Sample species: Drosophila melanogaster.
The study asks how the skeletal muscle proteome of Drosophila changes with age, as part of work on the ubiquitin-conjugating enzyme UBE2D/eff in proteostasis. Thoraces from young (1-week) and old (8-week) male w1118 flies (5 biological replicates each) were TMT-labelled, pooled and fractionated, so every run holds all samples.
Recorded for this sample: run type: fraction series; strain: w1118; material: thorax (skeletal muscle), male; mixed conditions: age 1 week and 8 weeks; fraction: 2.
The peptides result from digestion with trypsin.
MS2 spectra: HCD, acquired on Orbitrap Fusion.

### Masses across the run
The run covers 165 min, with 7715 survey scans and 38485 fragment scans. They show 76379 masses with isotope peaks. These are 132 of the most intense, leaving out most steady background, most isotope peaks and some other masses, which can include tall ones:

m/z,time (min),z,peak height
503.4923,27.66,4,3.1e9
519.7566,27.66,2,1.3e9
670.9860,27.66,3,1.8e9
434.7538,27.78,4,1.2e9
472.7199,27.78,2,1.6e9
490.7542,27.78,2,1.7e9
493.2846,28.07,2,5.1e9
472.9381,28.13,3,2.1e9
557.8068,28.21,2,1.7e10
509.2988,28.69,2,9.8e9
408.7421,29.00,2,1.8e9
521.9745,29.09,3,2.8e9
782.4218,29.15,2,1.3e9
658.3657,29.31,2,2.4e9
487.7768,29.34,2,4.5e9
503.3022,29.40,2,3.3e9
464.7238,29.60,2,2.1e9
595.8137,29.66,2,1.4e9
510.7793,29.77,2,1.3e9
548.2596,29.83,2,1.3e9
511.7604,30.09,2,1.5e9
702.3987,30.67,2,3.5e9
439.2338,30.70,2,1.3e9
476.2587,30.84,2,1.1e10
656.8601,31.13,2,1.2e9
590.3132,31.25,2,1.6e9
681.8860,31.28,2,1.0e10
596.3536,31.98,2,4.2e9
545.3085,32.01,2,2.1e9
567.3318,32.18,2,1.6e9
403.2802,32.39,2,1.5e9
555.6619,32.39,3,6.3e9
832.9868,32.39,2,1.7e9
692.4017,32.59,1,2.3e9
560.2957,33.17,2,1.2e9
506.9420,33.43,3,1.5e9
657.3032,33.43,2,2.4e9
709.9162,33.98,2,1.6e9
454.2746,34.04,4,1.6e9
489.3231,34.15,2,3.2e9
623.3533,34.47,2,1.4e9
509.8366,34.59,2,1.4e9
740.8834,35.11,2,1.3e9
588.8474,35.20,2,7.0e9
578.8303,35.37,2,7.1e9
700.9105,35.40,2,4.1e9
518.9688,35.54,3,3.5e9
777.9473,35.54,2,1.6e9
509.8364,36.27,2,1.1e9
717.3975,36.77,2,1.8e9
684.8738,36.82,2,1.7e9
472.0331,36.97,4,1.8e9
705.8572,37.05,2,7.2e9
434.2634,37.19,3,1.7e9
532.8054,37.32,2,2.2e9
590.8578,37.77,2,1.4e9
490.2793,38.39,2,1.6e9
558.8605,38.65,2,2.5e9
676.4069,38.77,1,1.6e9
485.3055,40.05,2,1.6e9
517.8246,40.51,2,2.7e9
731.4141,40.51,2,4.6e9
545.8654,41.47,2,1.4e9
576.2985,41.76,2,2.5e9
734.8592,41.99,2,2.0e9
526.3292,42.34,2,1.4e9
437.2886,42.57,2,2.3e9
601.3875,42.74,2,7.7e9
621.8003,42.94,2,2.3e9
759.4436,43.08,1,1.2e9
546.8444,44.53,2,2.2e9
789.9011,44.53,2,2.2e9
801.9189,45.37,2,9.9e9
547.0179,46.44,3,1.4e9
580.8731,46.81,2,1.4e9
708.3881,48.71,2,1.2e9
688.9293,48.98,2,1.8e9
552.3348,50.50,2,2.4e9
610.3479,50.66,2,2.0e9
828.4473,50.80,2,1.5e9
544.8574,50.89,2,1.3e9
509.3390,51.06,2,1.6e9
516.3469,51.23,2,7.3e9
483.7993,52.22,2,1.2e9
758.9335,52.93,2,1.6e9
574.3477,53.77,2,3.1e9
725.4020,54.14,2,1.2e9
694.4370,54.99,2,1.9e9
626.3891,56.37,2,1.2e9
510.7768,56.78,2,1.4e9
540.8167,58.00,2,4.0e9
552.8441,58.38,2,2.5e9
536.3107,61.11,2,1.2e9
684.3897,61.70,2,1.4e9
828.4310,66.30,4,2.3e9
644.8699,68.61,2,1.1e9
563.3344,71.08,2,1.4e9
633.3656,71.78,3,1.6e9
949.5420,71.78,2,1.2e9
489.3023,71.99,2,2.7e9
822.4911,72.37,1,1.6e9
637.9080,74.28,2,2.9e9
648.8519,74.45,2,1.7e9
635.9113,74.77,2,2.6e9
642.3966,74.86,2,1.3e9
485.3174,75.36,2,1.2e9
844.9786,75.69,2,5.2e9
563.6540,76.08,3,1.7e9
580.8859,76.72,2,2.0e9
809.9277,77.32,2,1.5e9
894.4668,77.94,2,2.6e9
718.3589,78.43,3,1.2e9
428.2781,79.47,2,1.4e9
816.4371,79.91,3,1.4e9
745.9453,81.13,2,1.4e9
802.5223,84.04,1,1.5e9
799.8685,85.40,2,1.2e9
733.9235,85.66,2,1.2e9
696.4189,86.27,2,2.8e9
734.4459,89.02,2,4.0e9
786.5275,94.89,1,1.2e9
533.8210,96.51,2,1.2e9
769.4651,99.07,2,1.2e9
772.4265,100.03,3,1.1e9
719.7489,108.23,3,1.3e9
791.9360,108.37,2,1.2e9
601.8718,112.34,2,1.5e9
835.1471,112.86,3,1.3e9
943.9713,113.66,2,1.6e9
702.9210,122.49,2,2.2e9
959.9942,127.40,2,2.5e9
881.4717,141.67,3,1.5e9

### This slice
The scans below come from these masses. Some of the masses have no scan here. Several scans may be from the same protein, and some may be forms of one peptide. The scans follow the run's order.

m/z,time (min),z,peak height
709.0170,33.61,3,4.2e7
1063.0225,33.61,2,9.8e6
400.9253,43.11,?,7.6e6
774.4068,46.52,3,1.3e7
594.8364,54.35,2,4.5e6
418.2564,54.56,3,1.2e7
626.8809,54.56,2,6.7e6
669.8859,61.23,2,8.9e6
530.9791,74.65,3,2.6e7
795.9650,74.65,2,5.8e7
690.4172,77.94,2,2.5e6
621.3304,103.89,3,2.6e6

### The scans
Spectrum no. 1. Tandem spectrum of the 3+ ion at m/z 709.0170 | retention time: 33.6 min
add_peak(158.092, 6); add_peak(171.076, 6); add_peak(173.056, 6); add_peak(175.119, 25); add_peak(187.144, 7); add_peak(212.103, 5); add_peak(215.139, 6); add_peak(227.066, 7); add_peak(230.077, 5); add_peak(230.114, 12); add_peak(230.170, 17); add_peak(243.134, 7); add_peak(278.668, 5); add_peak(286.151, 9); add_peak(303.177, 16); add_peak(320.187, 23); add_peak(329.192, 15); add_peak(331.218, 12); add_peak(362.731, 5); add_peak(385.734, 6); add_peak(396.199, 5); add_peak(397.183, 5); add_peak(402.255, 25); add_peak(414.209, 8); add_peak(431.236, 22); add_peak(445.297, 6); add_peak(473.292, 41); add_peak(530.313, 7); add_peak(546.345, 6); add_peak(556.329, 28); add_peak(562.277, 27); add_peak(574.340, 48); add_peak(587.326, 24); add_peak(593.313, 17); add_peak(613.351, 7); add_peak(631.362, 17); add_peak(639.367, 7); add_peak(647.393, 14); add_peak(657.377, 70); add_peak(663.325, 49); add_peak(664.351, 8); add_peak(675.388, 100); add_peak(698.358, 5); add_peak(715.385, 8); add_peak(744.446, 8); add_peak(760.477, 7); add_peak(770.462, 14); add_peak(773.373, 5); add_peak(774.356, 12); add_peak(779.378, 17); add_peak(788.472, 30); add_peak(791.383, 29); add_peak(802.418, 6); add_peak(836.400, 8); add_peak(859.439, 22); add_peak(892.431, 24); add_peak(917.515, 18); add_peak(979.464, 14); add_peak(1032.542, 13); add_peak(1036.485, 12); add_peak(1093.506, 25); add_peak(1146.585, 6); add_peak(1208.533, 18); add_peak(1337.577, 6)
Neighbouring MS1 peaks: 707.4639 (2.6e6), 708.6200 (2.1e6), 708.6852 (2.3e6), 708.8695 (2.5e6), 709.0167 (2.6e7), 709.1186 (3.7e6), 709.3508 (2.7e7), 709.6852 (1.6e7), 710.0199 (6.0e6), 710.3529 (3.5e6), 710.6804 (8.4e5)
Interpretation: [TMT6plex]-TAATTLEDGGSTQTMQQR, probability 99%
Assignments: {"y1-NH3+": 158.092, "int DG": 173.056, "y1+": 175.119, "int TL-CO": 187.144, "int TQ-H2O": 212.103, "int TL": 215.139, "int DGG": 230.077, "int TQ": 230.114, "cleaved tag": 230.170, "int LE": 243.134, "y2-NH3+": 286.151, "y2+": 303.177, "b1+": 331.218, "y6++": 396.199, "b2+": 402.255, "y3-NH3+": 414.209, "y3+": 431.236, "a3+": 445.297, "b3+": 473.292, "a4+": 546.345, "b4-H2O+": 556.329, "y4+": 562.277, "b4+": 574.340, "a5+": 647.393, "b5-H2O+": 657.377, "y5+": 663.325, "b5+": 675.388, "a6+": 760.477, "b6-H2O+": 770.462, "y6-H2O+": 773.373, "y6-NH3+": 774.356, "b6+": 788.472, "y6+": 791.383, "y7+": 892.431, "b7+": 917.515, "y8+": 979.464, "b8+": 1032.542, "y9+": 1036.485, "y10+": 1093.506, "b10+": 1146.585, "y11+": 1208.533, "y12+": 1337.577}

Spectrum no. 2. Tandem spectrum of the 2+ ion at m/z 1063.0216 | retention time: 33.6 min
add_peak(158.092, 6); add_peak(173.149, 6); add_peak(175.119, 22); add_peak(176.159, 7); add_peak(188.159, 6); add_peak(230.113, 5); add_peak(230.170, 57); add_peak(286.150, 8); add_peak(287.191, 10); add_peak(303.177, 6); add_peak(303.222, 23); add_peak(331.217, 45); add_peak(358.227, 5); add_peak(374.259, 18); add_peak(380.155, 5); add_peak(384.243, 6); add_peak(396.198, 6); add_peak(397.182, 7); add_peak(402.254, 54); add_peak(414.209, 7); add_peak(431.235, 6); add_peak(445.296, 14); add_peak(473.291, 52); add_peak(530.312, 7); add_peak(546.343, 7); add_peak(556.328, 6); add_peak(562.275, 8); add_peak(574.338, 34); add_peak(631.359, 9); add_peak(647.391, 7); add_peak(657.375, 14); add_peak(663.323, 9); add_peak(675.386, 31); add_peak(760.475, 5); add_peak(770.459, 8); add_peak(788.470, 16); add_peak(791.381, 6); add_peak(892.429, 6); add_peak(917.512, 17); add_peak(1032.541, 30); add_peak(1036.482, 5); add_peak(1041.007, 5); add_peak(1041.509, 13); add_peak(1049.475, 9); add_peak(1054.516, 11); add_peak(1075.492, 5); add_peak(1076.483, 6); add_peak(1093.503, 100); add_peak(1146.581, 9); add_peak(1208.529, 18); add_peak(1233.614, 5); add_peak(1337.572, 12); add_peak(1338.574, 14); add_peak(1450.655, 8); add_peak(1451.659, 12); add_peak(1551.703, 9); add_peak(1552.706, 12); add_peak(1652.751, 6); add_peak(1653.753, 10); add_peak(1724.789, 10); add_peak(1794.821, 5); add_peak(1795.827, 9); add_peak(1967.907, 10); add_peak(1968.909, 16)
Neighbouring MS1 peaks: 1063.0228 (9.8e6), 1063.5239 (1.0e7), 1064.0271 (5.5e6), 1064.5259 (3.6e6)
The same neutral mass as scan 1, at another charge and at about the same time. The peaks in common include scan 1's y4+, y5+, y6+, y7+, y9+, y10+, y11+ and y12+.
Interpretation: [TMT6plex]-TAATTLEDGGSTQTMQQR, probability 99%
Assignments: {"y1-NH3+": 158.092, "y1+": 175.119, "int TQ": 230.113, "cleaved tag": 230.170, "y2-NH3+": 286.150, "y2+": 303.177, "a1+": 303.222, "b1+": 331.217, "a2+": 374.259, "b2-H2O+": 384.243, "b2+": 402.254, "y3-NH3+": 414.209, "y3+": 431.235, "a3+": 445.296, "b3+": 473.291, "a4+": 546.343, "b4-H2O+": 556.328, "y4+": 562.275, "b4+": 574.338, "a5+": 647.391, "b5-H2O+": 657.375, "y5+": 663.323, "b5+": 675.386, "a6+": 760.475, "b6-H2O+": 770.459, "b6+": 788.470, "y6+": 791.381, "y7+": 892.429, "b7+": 917.512, "b8+": 1032.541, "y9+": 1036.482, "parent-NH3++": 1054.516, "y10-H2O+": 1075.492, "y10-NH3+": 1076.483, "y10+": 1093.503, "b10+": 1146.581, "y11+": 1208.529, "b11+": 1233.614, "y12+": 1337.572, "y12+ isotope": 1338.574, "y13+": 1450.655, "y13+ isotope": 1451.659, "y14+": 1551.703, "y14+ isotope": 1552.706, "y15+": 1652.751, "y15+ isotope": 1653.753, "y17+": 1794.821, "y17+ isotope": 1795.827}

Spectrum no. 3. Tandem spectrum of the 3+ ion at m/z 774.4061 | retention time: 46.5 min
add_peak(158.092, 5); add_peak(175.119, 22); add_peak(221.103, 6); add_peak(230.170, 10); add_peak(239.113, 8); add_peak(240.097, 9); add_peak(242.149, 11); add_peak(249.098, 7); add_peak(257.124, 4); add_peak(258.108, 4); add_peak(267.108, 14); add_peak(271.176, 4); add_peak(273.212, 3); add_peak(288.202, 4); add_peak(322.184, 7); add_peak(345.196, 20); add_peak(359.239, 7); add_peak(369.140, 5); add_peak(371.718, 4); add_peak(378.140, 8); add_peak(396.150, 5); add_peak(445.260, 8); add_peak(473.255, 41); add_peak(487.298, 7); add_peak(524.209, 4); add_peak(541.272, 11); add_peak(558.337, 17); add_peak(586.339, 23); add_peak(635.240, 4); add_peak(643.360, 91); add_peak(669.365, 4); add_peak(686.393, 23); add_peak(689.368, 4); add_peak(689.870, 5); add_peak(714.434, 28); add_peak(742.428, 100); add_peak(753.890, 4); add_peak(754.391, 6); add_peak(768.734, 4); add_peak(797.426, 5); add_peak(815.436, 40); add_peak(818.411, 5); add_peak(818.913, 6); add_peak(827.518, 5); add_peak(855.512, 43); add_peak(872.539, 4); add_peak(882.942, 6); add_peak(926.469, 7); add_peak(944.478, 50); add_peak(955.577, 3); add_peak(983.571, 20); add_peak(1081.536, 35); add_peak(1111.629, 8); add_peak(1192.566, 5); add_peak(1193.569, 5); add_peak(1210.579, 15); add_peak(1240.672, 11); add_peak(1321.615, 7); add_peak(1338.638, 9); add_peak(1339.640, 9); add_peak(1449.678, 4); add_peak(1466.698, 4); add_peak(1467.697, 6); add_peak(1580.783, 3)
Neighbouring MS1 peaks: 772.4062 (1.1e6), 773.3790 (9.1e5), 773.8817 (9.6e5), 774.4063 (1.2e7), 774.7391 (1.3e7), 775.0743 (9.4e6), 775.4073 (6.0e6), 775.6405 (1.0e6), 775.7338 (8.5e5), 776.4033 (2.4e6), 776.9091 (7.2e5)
Interpretation: [TMT6plex]-DQIGVLQQEHEEQAQALR, probability 99%
Assignments: {"y1-NH3+": 158.092, "y1+": 175.119, "cleaved tag": 230.170, "int EH-CO": 239.113, "int QE-H2O": 240.097, "int QI": 242.149, "int EH-H2O": 249.098, "int QQ": 257.124, "int QE": 258.108, "int EH": 267.108, "y2-NH3+": 271.176, "y2+": 288.202, "b1+": 345.196, "y3+": 359.239, "int EHE-H2O": 378.140, "int EHE": 396.150, "a2+": 445.260, "b2+": 473.255, "y4+": 487.298, "int QEHE": 524.209, "y9++": 541.272, "y5+": 558.337, "b3+": 586.339, "b4+": 643.360, "y6-NH3+": 669.365, "y6+": 686.393, "b10++": 689.368, "b10++ isotope": 689.870, "a5+": 714.434, "b5+": 742.428, "b11++": 753.890, "b11++ isotope": 754.391, "parent-NH3+++": 768.734, "y7-H2O+": 797.426, "y7+": 815.436, "b12++": 818.411, "b12++ isotope": 818.913, "a6+": 827.518, "b6+": 855.512, "y8-H2O+": 926.469, "y8+": 944.478, "a7+": 955.577, "b7+": 983.571, "y9+": 1081.536, "b8+": 1111.629, "y10-H2O+": 1192.566, "y10-H2O+ isotope": 1193.569, "y10+": 1210.579, "b9+": 1240.672, "y11-NH3+": 1321.615, "y11+": 1338.638, "y11+ isotope": 1339.640, "y12-NH3+": 1449.678, "y12+": 1466.698, "y12+ isotope": 1467.697}

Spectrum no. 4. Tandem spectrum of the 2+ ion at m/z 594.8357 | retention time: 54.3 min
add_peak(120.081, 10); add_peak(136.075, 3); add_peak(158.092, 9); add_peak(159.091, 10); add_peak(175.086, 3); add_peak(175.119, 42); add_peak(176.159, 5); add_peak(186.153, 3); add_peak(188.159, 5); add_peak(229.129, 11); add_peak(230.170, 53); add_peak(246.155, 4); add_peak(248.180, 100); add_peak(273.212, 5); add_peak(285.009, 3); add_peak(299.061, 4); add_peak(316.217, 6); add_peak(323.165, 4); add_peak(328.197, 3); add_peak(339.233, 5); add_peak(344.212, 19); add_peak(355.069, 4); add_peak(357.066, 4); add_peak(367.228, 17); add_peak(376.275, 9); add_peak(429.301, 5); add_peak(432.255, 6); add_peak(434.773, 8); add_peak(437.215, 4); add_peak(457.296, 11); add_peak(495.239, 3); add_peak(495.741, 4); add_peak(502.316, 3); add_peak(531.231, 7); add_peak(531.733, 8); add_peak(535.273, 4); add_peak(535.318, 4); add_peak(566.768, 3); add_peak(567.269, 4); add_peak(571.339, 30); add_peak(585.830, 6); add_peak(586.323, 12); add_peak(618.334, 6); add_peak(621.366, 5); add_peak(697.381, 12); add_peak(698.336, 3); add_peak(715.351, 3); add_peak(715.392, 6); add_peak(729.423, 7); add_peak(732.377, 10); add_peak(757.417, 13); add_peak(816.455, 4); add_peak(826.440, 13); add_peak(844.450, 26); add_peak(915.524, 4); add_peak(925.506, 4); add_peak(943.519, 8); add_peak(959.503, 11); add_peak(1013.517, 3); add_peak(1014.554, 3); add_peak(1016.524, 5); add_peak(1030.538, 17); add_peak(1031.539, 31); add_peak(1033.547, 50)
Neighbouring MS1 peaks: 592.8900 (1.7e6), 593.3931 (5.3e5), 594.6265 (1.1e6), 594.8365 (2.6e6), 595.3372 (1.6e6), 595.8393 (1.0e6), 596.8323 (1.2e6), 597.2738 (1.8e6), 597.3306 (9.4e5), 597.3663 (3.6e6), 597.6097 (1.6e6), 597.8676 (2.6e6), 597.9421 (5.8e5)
Interpretation: [TMT6plex]-NLNWSVAR, probability 98%
Assignments: {"y1-NH3+": 158.092, "immonium W": 159.091, "y1+": 175.119, "y2-NH3+": 229.129, "cleaved tag": 230.170, "y2+": 246.155, "a1+": 316.217, "y3-NH3+": 328.197, "b1+": 344.212, "a2+": 429.301, "y4+": 432.255, "b2+": 457.296, "b3+": 571.339, "parent-H2O++": 585.830, "parent-NH3++": 586.323, "y5+": 618.334, "y6-NH3+": 715.351, "a4+": 729.423, "y6+": 732.377, "b4+": 757.417, "a5+": 816.455, "b5-H2O+": 826.440, "b5+": 844.450, "a6+": 915.524, "b6-H2O+": 925.506, "b6+": 943.519, "b7+": 1014.554}

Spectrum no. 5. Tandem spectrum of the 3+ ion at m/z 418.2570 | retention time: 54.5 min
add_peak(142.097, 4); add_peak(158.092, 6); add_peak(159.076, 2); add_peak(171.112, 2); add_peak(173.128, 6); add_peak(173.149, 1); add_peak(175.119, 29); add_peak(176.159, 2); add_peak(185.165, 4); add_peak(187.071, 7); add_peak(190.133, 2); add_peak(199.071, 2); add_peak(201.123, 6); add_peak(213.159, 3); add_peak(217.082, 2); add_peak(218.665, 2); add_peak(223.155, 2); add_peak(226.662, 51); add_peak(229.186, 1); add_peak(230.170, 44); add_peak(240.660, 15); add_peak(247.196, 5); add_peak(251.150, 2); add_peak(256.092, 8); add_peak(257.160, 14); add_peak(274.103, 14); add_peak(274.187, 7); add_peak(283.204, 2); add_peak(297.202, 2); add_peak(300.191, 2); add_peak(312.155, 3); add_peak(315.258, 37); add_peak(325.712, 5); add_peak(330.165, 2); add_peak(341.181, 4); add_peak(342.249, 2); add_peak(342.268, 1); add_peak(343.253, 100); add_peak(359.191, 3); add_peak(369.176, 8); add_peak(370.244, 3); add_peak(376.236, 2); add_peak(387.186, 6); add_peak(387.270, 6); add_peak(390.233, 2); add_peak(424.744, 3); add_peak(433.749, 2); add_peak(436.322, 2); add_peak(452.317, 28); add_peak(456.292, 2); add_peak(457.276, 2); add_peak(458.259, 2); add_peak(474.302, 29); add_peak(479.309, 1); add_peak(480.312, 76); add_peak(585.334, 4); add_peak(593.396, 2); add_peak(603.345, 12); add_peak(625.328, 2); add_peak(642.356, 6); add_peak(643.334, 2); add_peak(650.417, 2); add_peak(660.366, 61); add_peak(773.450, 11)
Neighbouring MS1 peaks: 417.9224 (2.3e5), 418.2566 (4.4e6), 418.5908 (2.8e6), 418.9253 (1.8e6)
Interpretation: [TMT6plex]-LHLGESLVR, probability 99%
Assignments: {"y1-NH3+": 158.092, "int GE-CO": 159.076, "int LG": 171.112, "int SL-CO": 173.128, "y1+": 175.119, "int LV-CO": 185.165, "int GE": 187.071, "int ES-H2O": 199.071, "int SL": 201.123, "int LV": 213.159, "int ES": 217.082, "int HL-CO": 223.155, "cleaved tag": 230.170, "b2++": 240.660, "int HL": 251.150, "int GES-H2O": 256.092, "y2-NH3+": 257.160, "int GES": 274.103, "y2+": 274.187, "b3++": 297.202, "int SLV": 300.191, "int ESL-H2O": 312.155, "a1+": 315.258, "b4++": 325.712, "int ESL": 330.165, "b1+": 343.253, "y3-NH3+": 370.244, "int LGES": 387.186, "y3+": 387.270, "b5++": 390.233, "b6-H2O++": 424.744, "b6++": 433.749, "a2+": 452.317, "y4-H2O+": 456.292, "y4-NH3+": 457.276, "y4+": 474.302, "b2+": 480.312, "y5-H2O+": 585.334, "b3+": 593.396, "y5+": 603.345, "y6-H2O+": 642.356, "y6-NH3+": 643.334, "b4+": 650.417, "y6+": 660.366, "y7+": 773.450}

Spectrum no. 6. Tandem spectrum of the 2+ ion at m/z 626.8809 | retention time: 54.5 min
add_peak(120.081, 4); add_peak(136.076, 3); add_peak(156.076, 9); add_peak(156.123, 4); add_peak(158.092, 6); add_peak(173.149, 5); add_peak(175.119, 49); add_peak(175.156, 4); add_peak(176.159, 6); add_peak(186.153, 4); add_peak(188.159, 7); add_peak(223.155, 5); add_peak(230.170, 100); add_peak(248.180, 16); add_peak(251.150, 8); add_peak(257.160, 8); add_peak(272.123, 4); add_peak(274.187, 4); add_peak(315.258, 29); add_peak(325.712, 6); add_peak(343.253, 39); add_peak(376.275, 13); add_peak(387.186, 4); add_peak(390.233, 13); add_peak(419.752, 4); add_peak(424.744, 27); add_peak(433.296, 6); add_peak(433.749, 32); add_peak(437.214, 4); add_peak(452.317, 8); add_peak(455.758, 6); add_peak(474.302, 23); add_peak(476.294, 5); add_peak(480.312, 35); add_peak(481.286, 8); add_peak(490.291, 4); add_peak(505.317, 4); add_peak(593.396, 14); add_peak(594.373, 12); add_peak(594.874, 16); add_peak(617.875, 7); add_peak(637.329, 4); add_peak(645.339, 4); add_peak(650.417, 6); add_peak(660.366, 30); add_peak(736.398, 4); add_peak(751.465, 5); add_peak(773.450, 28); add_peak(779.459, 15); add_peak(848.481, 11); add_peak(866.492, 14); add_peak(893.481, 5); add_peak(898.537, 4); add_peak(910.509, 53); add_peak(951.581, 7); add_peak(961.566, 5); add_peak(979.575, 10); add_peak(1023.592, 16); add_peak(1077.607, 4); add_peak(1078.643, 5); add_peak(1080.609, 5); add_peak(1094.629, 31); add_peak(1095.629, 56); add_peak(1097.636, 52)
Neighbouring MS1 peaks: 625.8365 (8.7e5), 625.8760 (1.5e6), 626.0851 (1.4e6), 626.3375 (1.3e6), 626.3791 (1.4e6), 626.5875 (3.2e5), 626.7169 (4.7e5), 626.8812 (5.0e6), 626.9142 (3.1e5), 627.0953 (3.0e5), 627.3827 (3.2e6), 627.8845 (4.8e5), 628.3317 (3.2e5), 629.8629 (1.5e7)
Same neutral mass as scan 5, in a different charge state and at about the same time. Recurring here: scan 5's b4++, b5++, b6++, y1+, y2+, y4+, y6+ and y7+.
Interpretation: [TMT6plex]-LHLGESLVR, probability 99%
Assignments: {"y1-NH3+": 158.092, "y1+": 175.119, "int HL-CO": 223.155, "cleaved tag": 230.170, "int HL": 251.150, "y2-NH3+": 257.160, "y2+": 274.187, "a1+": 315.258, "b4++": 325.712, "b1+": 343.253, "int LGES": 387.186, "b5++": 390.233, "b6-H2O++": 424.744, "b6++": 433.749, "int HLGE": 437.214, "a2+": 452.317, "y8++": 455.758, "y4+": 474.302, "b2+": 480.312, "b7-H2O++": 481.286, "b7++": 490.291, "b3+": 593.396, "parent-H2O++": 617.875, "b4+": 650.417, "y6+": 660.366, "a5+": 751.465, "y7+": 773.450, "b5+": 779.459, "b6-H2O+": 848.481, "b6+": 866.492, "y8-NH3+": 893.481, "y8+": 910.509, "a7+": 951.581, "b7-H2O+": 961.566, "b7+": 979.575, "b8+": 1078.643}

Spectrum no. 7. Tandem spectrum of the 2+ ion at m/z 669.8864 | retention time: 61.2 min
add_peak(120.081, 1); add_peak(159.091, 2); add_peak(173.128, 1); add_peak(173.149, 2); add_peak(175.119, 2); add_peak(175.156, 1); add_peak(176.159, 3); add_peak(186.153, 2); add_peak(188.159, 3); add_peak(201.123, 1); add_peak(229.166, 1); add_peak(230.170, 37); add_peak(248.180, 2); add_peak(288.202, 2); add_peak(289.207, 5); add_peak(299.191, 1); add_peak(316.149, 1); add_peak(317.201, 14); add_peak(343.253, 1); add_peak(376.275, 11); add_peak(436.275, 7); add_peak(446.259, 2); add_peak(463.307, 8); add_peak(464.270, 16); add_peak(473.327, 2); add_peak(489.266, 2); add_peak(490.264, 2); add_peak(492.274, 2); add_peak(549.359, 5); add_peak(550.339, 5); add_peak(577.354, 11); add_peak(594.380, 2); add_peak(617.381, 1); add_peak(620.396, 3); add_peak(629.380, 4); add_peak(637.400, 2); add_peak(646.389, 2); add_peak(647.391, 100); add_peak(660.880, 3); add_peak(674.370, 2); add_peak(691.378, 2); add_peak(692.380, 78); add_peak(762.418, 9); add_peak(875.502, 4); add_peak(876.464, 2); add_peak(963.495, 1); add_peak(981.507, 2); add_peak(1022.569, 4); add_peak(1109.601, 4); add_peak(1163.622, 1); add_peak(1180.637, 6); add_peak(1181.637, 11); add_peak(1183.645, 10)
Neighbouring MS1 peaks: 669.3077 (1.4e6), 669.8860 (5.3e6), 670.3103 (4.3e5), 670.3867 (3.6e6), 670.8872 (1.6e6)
Interpretation: [TMT6plex]-SFLDPSSK[TMT6plex], probability 99%
Assignments: {"immonium F": 120.081, "cleaved tag": 230.170, "a1+": 289.207, "b1+": 317.201, "y1+": 376.275, "a2+": 436.275, "b2-H2O+": 446.259, "y2+": 463.307, "b2+": 464.270, "a3+": 549.359, "y3+": 550.339, "b3+": 577.354, "y4-H2O+": 629.380, "y4+": 647.391, "parent-H2O++": 660.880, "b4-H2O+": 674.370, "b4+": 692.380, "y5+": 762.418, "y6+": 875.502, "b6+": 876.464, "b7+": 963.495, "y7+": 1022.569}

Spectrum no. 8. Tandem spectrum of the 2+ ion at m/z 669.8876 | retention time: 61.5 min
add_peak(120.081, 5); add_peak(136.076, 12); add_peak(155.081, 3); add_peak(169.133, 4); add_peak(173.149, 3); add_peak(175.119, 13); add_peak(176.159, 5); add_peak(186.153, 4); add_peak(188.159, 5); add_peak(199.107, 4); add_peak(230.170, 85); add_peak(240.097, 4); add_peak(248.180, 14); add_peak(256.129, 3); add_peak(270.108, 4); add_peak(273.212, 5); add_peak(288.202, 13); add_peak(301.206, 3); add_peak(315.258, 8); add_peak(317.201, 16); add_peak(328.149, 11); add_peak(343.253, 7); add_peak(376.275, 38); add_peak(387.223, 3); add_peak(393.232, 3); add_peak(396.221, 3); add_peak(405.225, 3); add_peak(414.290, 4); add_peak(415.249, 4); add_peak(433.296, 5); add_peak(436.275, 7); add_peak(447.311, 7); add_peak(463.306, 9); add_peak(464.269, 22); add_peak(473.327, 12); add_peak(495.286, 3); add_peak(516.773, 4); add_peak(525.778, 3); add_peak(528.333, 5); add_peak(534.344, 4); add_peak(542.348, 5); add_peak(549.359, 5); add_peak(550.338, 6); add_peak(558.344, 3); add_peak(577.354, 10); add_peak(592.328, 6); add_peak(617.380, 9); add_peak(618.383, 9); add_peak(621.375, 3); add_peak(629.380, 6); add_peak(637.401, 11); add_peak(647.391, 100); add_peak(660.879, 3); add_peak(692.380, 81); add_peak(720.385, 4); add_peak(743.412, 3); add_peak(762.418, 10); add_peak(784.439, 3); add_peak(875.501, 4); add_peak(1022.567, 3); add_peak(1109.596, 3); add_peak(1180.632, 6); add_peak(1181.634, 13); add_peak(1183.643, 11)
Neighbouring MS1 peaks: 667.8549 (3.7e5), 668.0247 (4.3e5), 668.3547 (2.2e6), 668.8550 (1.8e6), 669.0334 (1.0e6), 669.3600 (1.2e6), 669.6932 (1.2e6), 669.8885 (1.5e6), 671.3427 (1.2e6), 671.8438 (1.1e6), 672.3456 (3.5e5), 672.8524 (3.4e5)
Same precursor as scan 7 and at about the same time. Recurring here: that scan's b4+, y1+, y2+, y3+, y4+, y5+, y6+ and y7+.
Interpretation: [TMT6plex]-SFLDPSSK[TMT6plex], probability 99%
Assignments: {"immonium F": 120.081, "cleaved tag": 230.170, "b1+": 317.201, "y1+": 376.275, "a2+": 436.275, "y2+": 463.306, "b2+": 464.269, "a3+": 549.359, "y3+": 550.338, "b3+": 577.354, "y4-H2O+": 629.380, "y4+": 647.391, "parent-H2O++": 660.879, "b4+": 692.380, "y5+": 762.418, "y6+": 875.501, "y7+": 1022.567}

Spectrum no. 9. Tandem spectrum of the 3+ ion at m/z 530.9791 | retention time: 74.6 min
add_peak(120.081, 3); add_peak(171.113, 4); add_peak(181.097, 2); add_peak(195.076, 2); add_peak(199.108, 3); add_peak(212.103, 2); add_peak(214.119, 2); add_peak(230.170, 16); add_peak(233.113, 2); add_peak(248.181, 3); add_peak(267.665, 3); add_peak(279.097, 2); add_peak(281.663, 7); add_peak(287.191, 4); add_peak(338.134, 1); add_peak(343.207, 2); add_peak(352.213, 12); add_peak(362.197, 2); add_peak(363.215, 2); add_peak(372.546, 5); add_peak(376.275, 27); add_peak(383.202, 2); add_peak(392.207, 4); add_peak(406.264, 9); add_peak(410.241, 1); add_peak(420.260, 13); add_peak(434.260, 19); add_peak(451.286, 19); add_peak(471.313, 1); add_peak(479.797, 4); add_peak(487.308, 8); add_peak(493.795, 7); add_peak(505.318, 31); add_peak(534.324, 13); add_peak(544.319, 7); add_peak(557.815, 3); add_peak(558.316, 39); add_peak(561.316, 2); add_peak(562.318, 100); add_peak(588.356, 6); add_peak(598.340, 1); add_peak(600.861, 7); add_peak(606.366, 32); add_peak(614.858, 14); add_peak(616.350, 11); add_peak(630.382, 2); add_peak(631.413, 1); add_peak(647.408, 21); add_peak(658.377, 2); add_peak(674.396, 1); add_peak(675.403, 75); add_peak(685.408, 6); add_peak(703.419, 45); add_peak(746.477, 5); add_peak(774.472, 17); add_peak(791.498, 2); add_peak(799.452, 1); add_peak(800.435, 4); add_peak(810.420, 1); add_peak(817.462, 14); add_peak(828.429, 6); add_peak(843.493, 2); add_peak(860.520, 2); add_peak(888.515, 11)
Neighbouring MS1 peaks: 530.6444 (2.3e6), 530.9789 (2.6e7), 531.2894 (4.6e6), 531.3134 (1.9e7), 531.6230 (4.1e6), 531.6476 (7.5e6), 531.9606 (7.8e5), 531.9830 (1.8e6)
Interpretation: [TMT6plex]-GFQLVNPTEK[TMT6plex], probability 99%
Assignments: {"immonium F": 120.081, "int PT-CO": 171.113, "int PT-H2O": 181.097, "int PT": 199.108, "int NP": 212.103, "int VN": 214.119, "cleaved tag": 230.170, "b1+": 287.191, "y4-H2O++": 343.207, "y4++": 352.213, "y1+": 376.275, "a2+": 406.264, "b2+": 434.260, "y2-H2O+": 487.308, "y2+": 505.318, "a3+": 534.324, "b3+": 562.318, "y3-H2O+": 588.356, "y3+": 606.366, "a4+": 647.408, "b4-NH3+": 658.377, "b4+": 675.403, "y4-H2O+": 685.408, "y4+": 703.419, "a5+": 746.477, "b5+": 774.472, "y5-H2O+": 799.452, "y5-NH3+": 800.435, "y5+": 817.462, "a6+": 860.520, "b6+": 888.515}

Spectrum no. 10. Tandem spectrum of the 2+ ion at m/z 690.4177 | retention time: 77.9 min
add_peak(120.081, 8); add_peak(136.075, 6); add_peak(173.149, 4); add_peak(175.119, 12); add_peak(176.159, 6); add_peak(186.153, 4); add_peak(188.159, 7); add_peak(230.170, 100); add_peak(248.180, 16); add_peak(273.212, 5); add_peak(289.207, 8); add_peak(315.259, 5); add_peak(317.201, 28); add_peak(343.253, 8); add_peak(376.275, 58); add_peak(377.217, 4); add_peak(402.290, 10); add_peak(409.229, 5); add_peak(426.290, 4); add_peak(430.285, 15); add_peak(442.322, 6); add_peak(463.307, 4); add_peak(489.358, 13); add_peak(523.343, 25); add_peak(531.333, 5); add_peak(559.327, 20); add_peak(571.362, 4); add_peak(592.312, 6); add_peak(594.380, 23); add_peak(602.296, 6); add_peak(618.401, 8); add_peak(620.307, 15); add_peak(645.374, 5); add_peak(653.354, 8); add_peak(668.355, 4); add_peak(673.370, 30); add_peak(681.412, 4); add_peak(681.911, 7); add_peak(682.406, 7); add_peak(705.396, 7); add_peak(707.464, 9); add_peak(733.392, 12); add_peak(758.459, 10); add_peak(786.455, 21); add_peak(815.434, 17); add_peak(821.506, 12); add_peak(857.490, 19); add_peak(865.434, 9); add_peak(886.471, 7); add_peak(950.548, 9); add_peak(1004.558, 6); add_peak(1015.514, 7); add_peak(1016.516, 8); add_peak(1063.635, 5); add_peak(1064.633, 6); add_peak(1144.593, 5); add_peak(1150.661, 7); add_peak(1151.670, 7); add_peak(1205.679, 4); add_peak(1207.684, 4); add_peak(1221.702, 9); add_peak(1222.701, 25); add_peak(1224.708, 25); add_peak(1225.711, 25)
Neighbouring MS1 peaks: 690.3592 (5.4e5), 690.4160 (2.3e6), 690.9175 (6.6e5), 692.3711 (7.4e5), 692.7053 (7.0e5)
Interpretation: [TMT6plex]-SIENLAFK[TMT6plex], probability 99%
Assignments: {"immonium F": 120.081, "cleaved tag": 230.170, "a1+": 289.207, "b1+": 317.201, "y1+": 376.275, "a2+": 402.290, "b2+": 430.285, "y2+": 523.343, "a3+": 531.333, "b3+": 559.327, "y3+": 594.380, "a4+": 645.374, "b4+": 673.370, "parent-H2O++": 681.412, "y4+": 707.464, "a5+": 758.459, "b5+": 786.455, "y5+": 821.506, "b6+": 857.490, "y6+": 950.548, "b7+": 1004.558, "y7+": 1063.635, "y7+ isotope": 1064.633}

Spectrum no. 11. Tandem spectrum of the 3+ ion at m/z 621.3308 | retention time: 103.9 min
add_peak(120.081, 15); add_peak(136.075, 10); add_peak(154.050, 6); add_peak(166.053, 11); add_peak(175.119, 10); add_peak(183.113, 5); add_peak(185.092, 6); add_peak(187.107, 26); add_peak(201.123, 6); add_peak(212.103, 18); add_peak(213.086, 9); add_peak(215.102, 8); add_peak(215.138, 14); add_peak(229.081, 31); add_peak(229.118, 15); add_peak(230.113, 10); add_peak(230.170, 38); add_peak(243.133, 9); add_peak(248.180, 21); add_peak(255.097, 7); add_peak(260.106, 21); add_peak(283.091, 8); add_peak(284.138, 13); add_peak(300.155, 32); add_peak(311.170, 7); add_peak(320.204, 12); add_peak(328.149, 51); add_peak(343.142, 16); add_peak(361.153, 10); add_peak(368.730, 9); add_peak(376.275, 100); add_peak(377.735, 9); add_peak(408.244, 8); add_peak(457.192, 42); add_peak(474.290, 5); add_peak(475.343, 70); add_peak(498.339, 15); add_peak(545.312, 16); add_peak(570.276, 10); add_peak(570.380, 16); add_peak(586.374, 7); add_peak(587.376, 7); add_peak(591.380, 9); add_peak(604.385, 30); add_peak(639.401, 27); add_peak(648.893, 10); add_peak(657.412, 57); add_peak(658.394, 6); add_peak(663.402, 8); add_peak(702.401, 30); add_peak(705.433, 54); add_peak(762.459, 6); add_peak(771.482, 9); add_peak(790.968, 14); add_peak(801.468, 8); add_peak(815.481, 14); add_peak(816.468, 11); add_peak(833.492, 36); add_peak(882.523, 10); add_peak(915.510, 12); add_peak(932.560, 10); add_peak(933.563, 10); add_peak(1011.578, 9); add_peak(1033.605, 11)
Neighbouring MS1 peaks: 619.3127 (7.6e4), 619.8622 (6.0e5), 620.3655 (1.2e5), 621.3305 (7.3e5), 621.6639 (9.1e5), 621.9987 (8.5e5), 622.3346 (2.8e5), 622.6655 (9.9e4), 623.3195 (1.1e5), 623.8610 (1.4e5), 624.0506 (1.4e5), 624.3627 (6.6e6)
Interpretation: [Acetyl]-ADVEIMQTVQTEVK[TMT6plex], probability 99%
Assignments: {"int TV-H2O": 183.113, "int DV-CO": 187.107, "int TV": 201.123, "int QT-H2O": 212.103, "int DV": 215.102, "int EI-CO": 215.138, "b2+": 229.081, "int VE": 229.118, "int QT": 230.113, "cleaved tag": 230.170, "int EI": 243.133, "int MQ": 260.106, "a3+": 300.155, "b3+": 328.149, "int MQT-H2O": 343.142, "int MQT": 361.153, "y1+": 376.275, "y5-H2O++": 408.244, "b4+": 457.192, "y2+": 475.343, "b5+": 570.276, "y3-H2O+": 586.374, "y3+": 604.385, "y4+": 705.433, "y5-H2O+": 815.481, "y5-NH3+": 816.468, "y5+": 833.492, "y6+": 932.560, "y6+ isotope": 933.563, "y7+": 1033.605}

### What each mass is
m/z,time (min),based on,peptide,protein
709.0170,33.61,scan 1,[TMT6plex]-TAATTLEDGGSTQTMQQR,Lipt1
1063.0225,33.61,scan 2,[TMT6plex]-TAATTLEDGGSTQTMQQR,Lipt1
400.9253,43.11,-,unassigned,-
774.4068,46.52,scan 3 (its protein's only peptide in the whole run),[TMT6plex]-DQIGVLQQEHEEQAQALR,nuf (rests on one peptide)
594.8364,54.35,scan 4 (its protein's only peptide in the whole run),[TMT6plex]-NLNWSVAR,GH11223p (Q9VJ41) (rests on one peptide)
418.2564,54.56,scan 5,[TMT6plex]-LHLGESLVR,Lipt1
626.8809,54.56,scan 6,[TMT6plex]-LHLGESLVR,Lipt1
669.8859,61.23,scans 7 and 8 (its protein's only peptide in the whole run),[TMT6plex]-SFLDPSSK[TMT6plex],Pseudouridylate synthase 1 homolog (H1UUC7) (rests on one peptide)
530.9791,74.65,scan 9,[TMT6plex]-GFQLVNPTEK[TMT6plex],Lipt1
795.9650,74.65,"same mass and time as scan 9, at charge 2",[TMT6plex]-GFQLVNPTEK[TMT6plex],Lipt1
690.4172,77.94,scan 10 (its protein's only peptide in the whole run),[TMT6plex]-SIENLAFK[TMT6plex],fry (rests on one peptide)
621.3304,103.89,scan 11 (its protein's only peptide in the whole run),[Acetyl]-ADVEIMQTVQTEVK[TMT6plex],Lmpt (rests on one peptide)

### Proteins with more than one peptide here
- Scans 1, 2, 5, 6 and 9: 3 peptides of LD05679p (Lipt1, Q8SX78). These scans cover residues 212-220 and 263-290 of its 396 residues.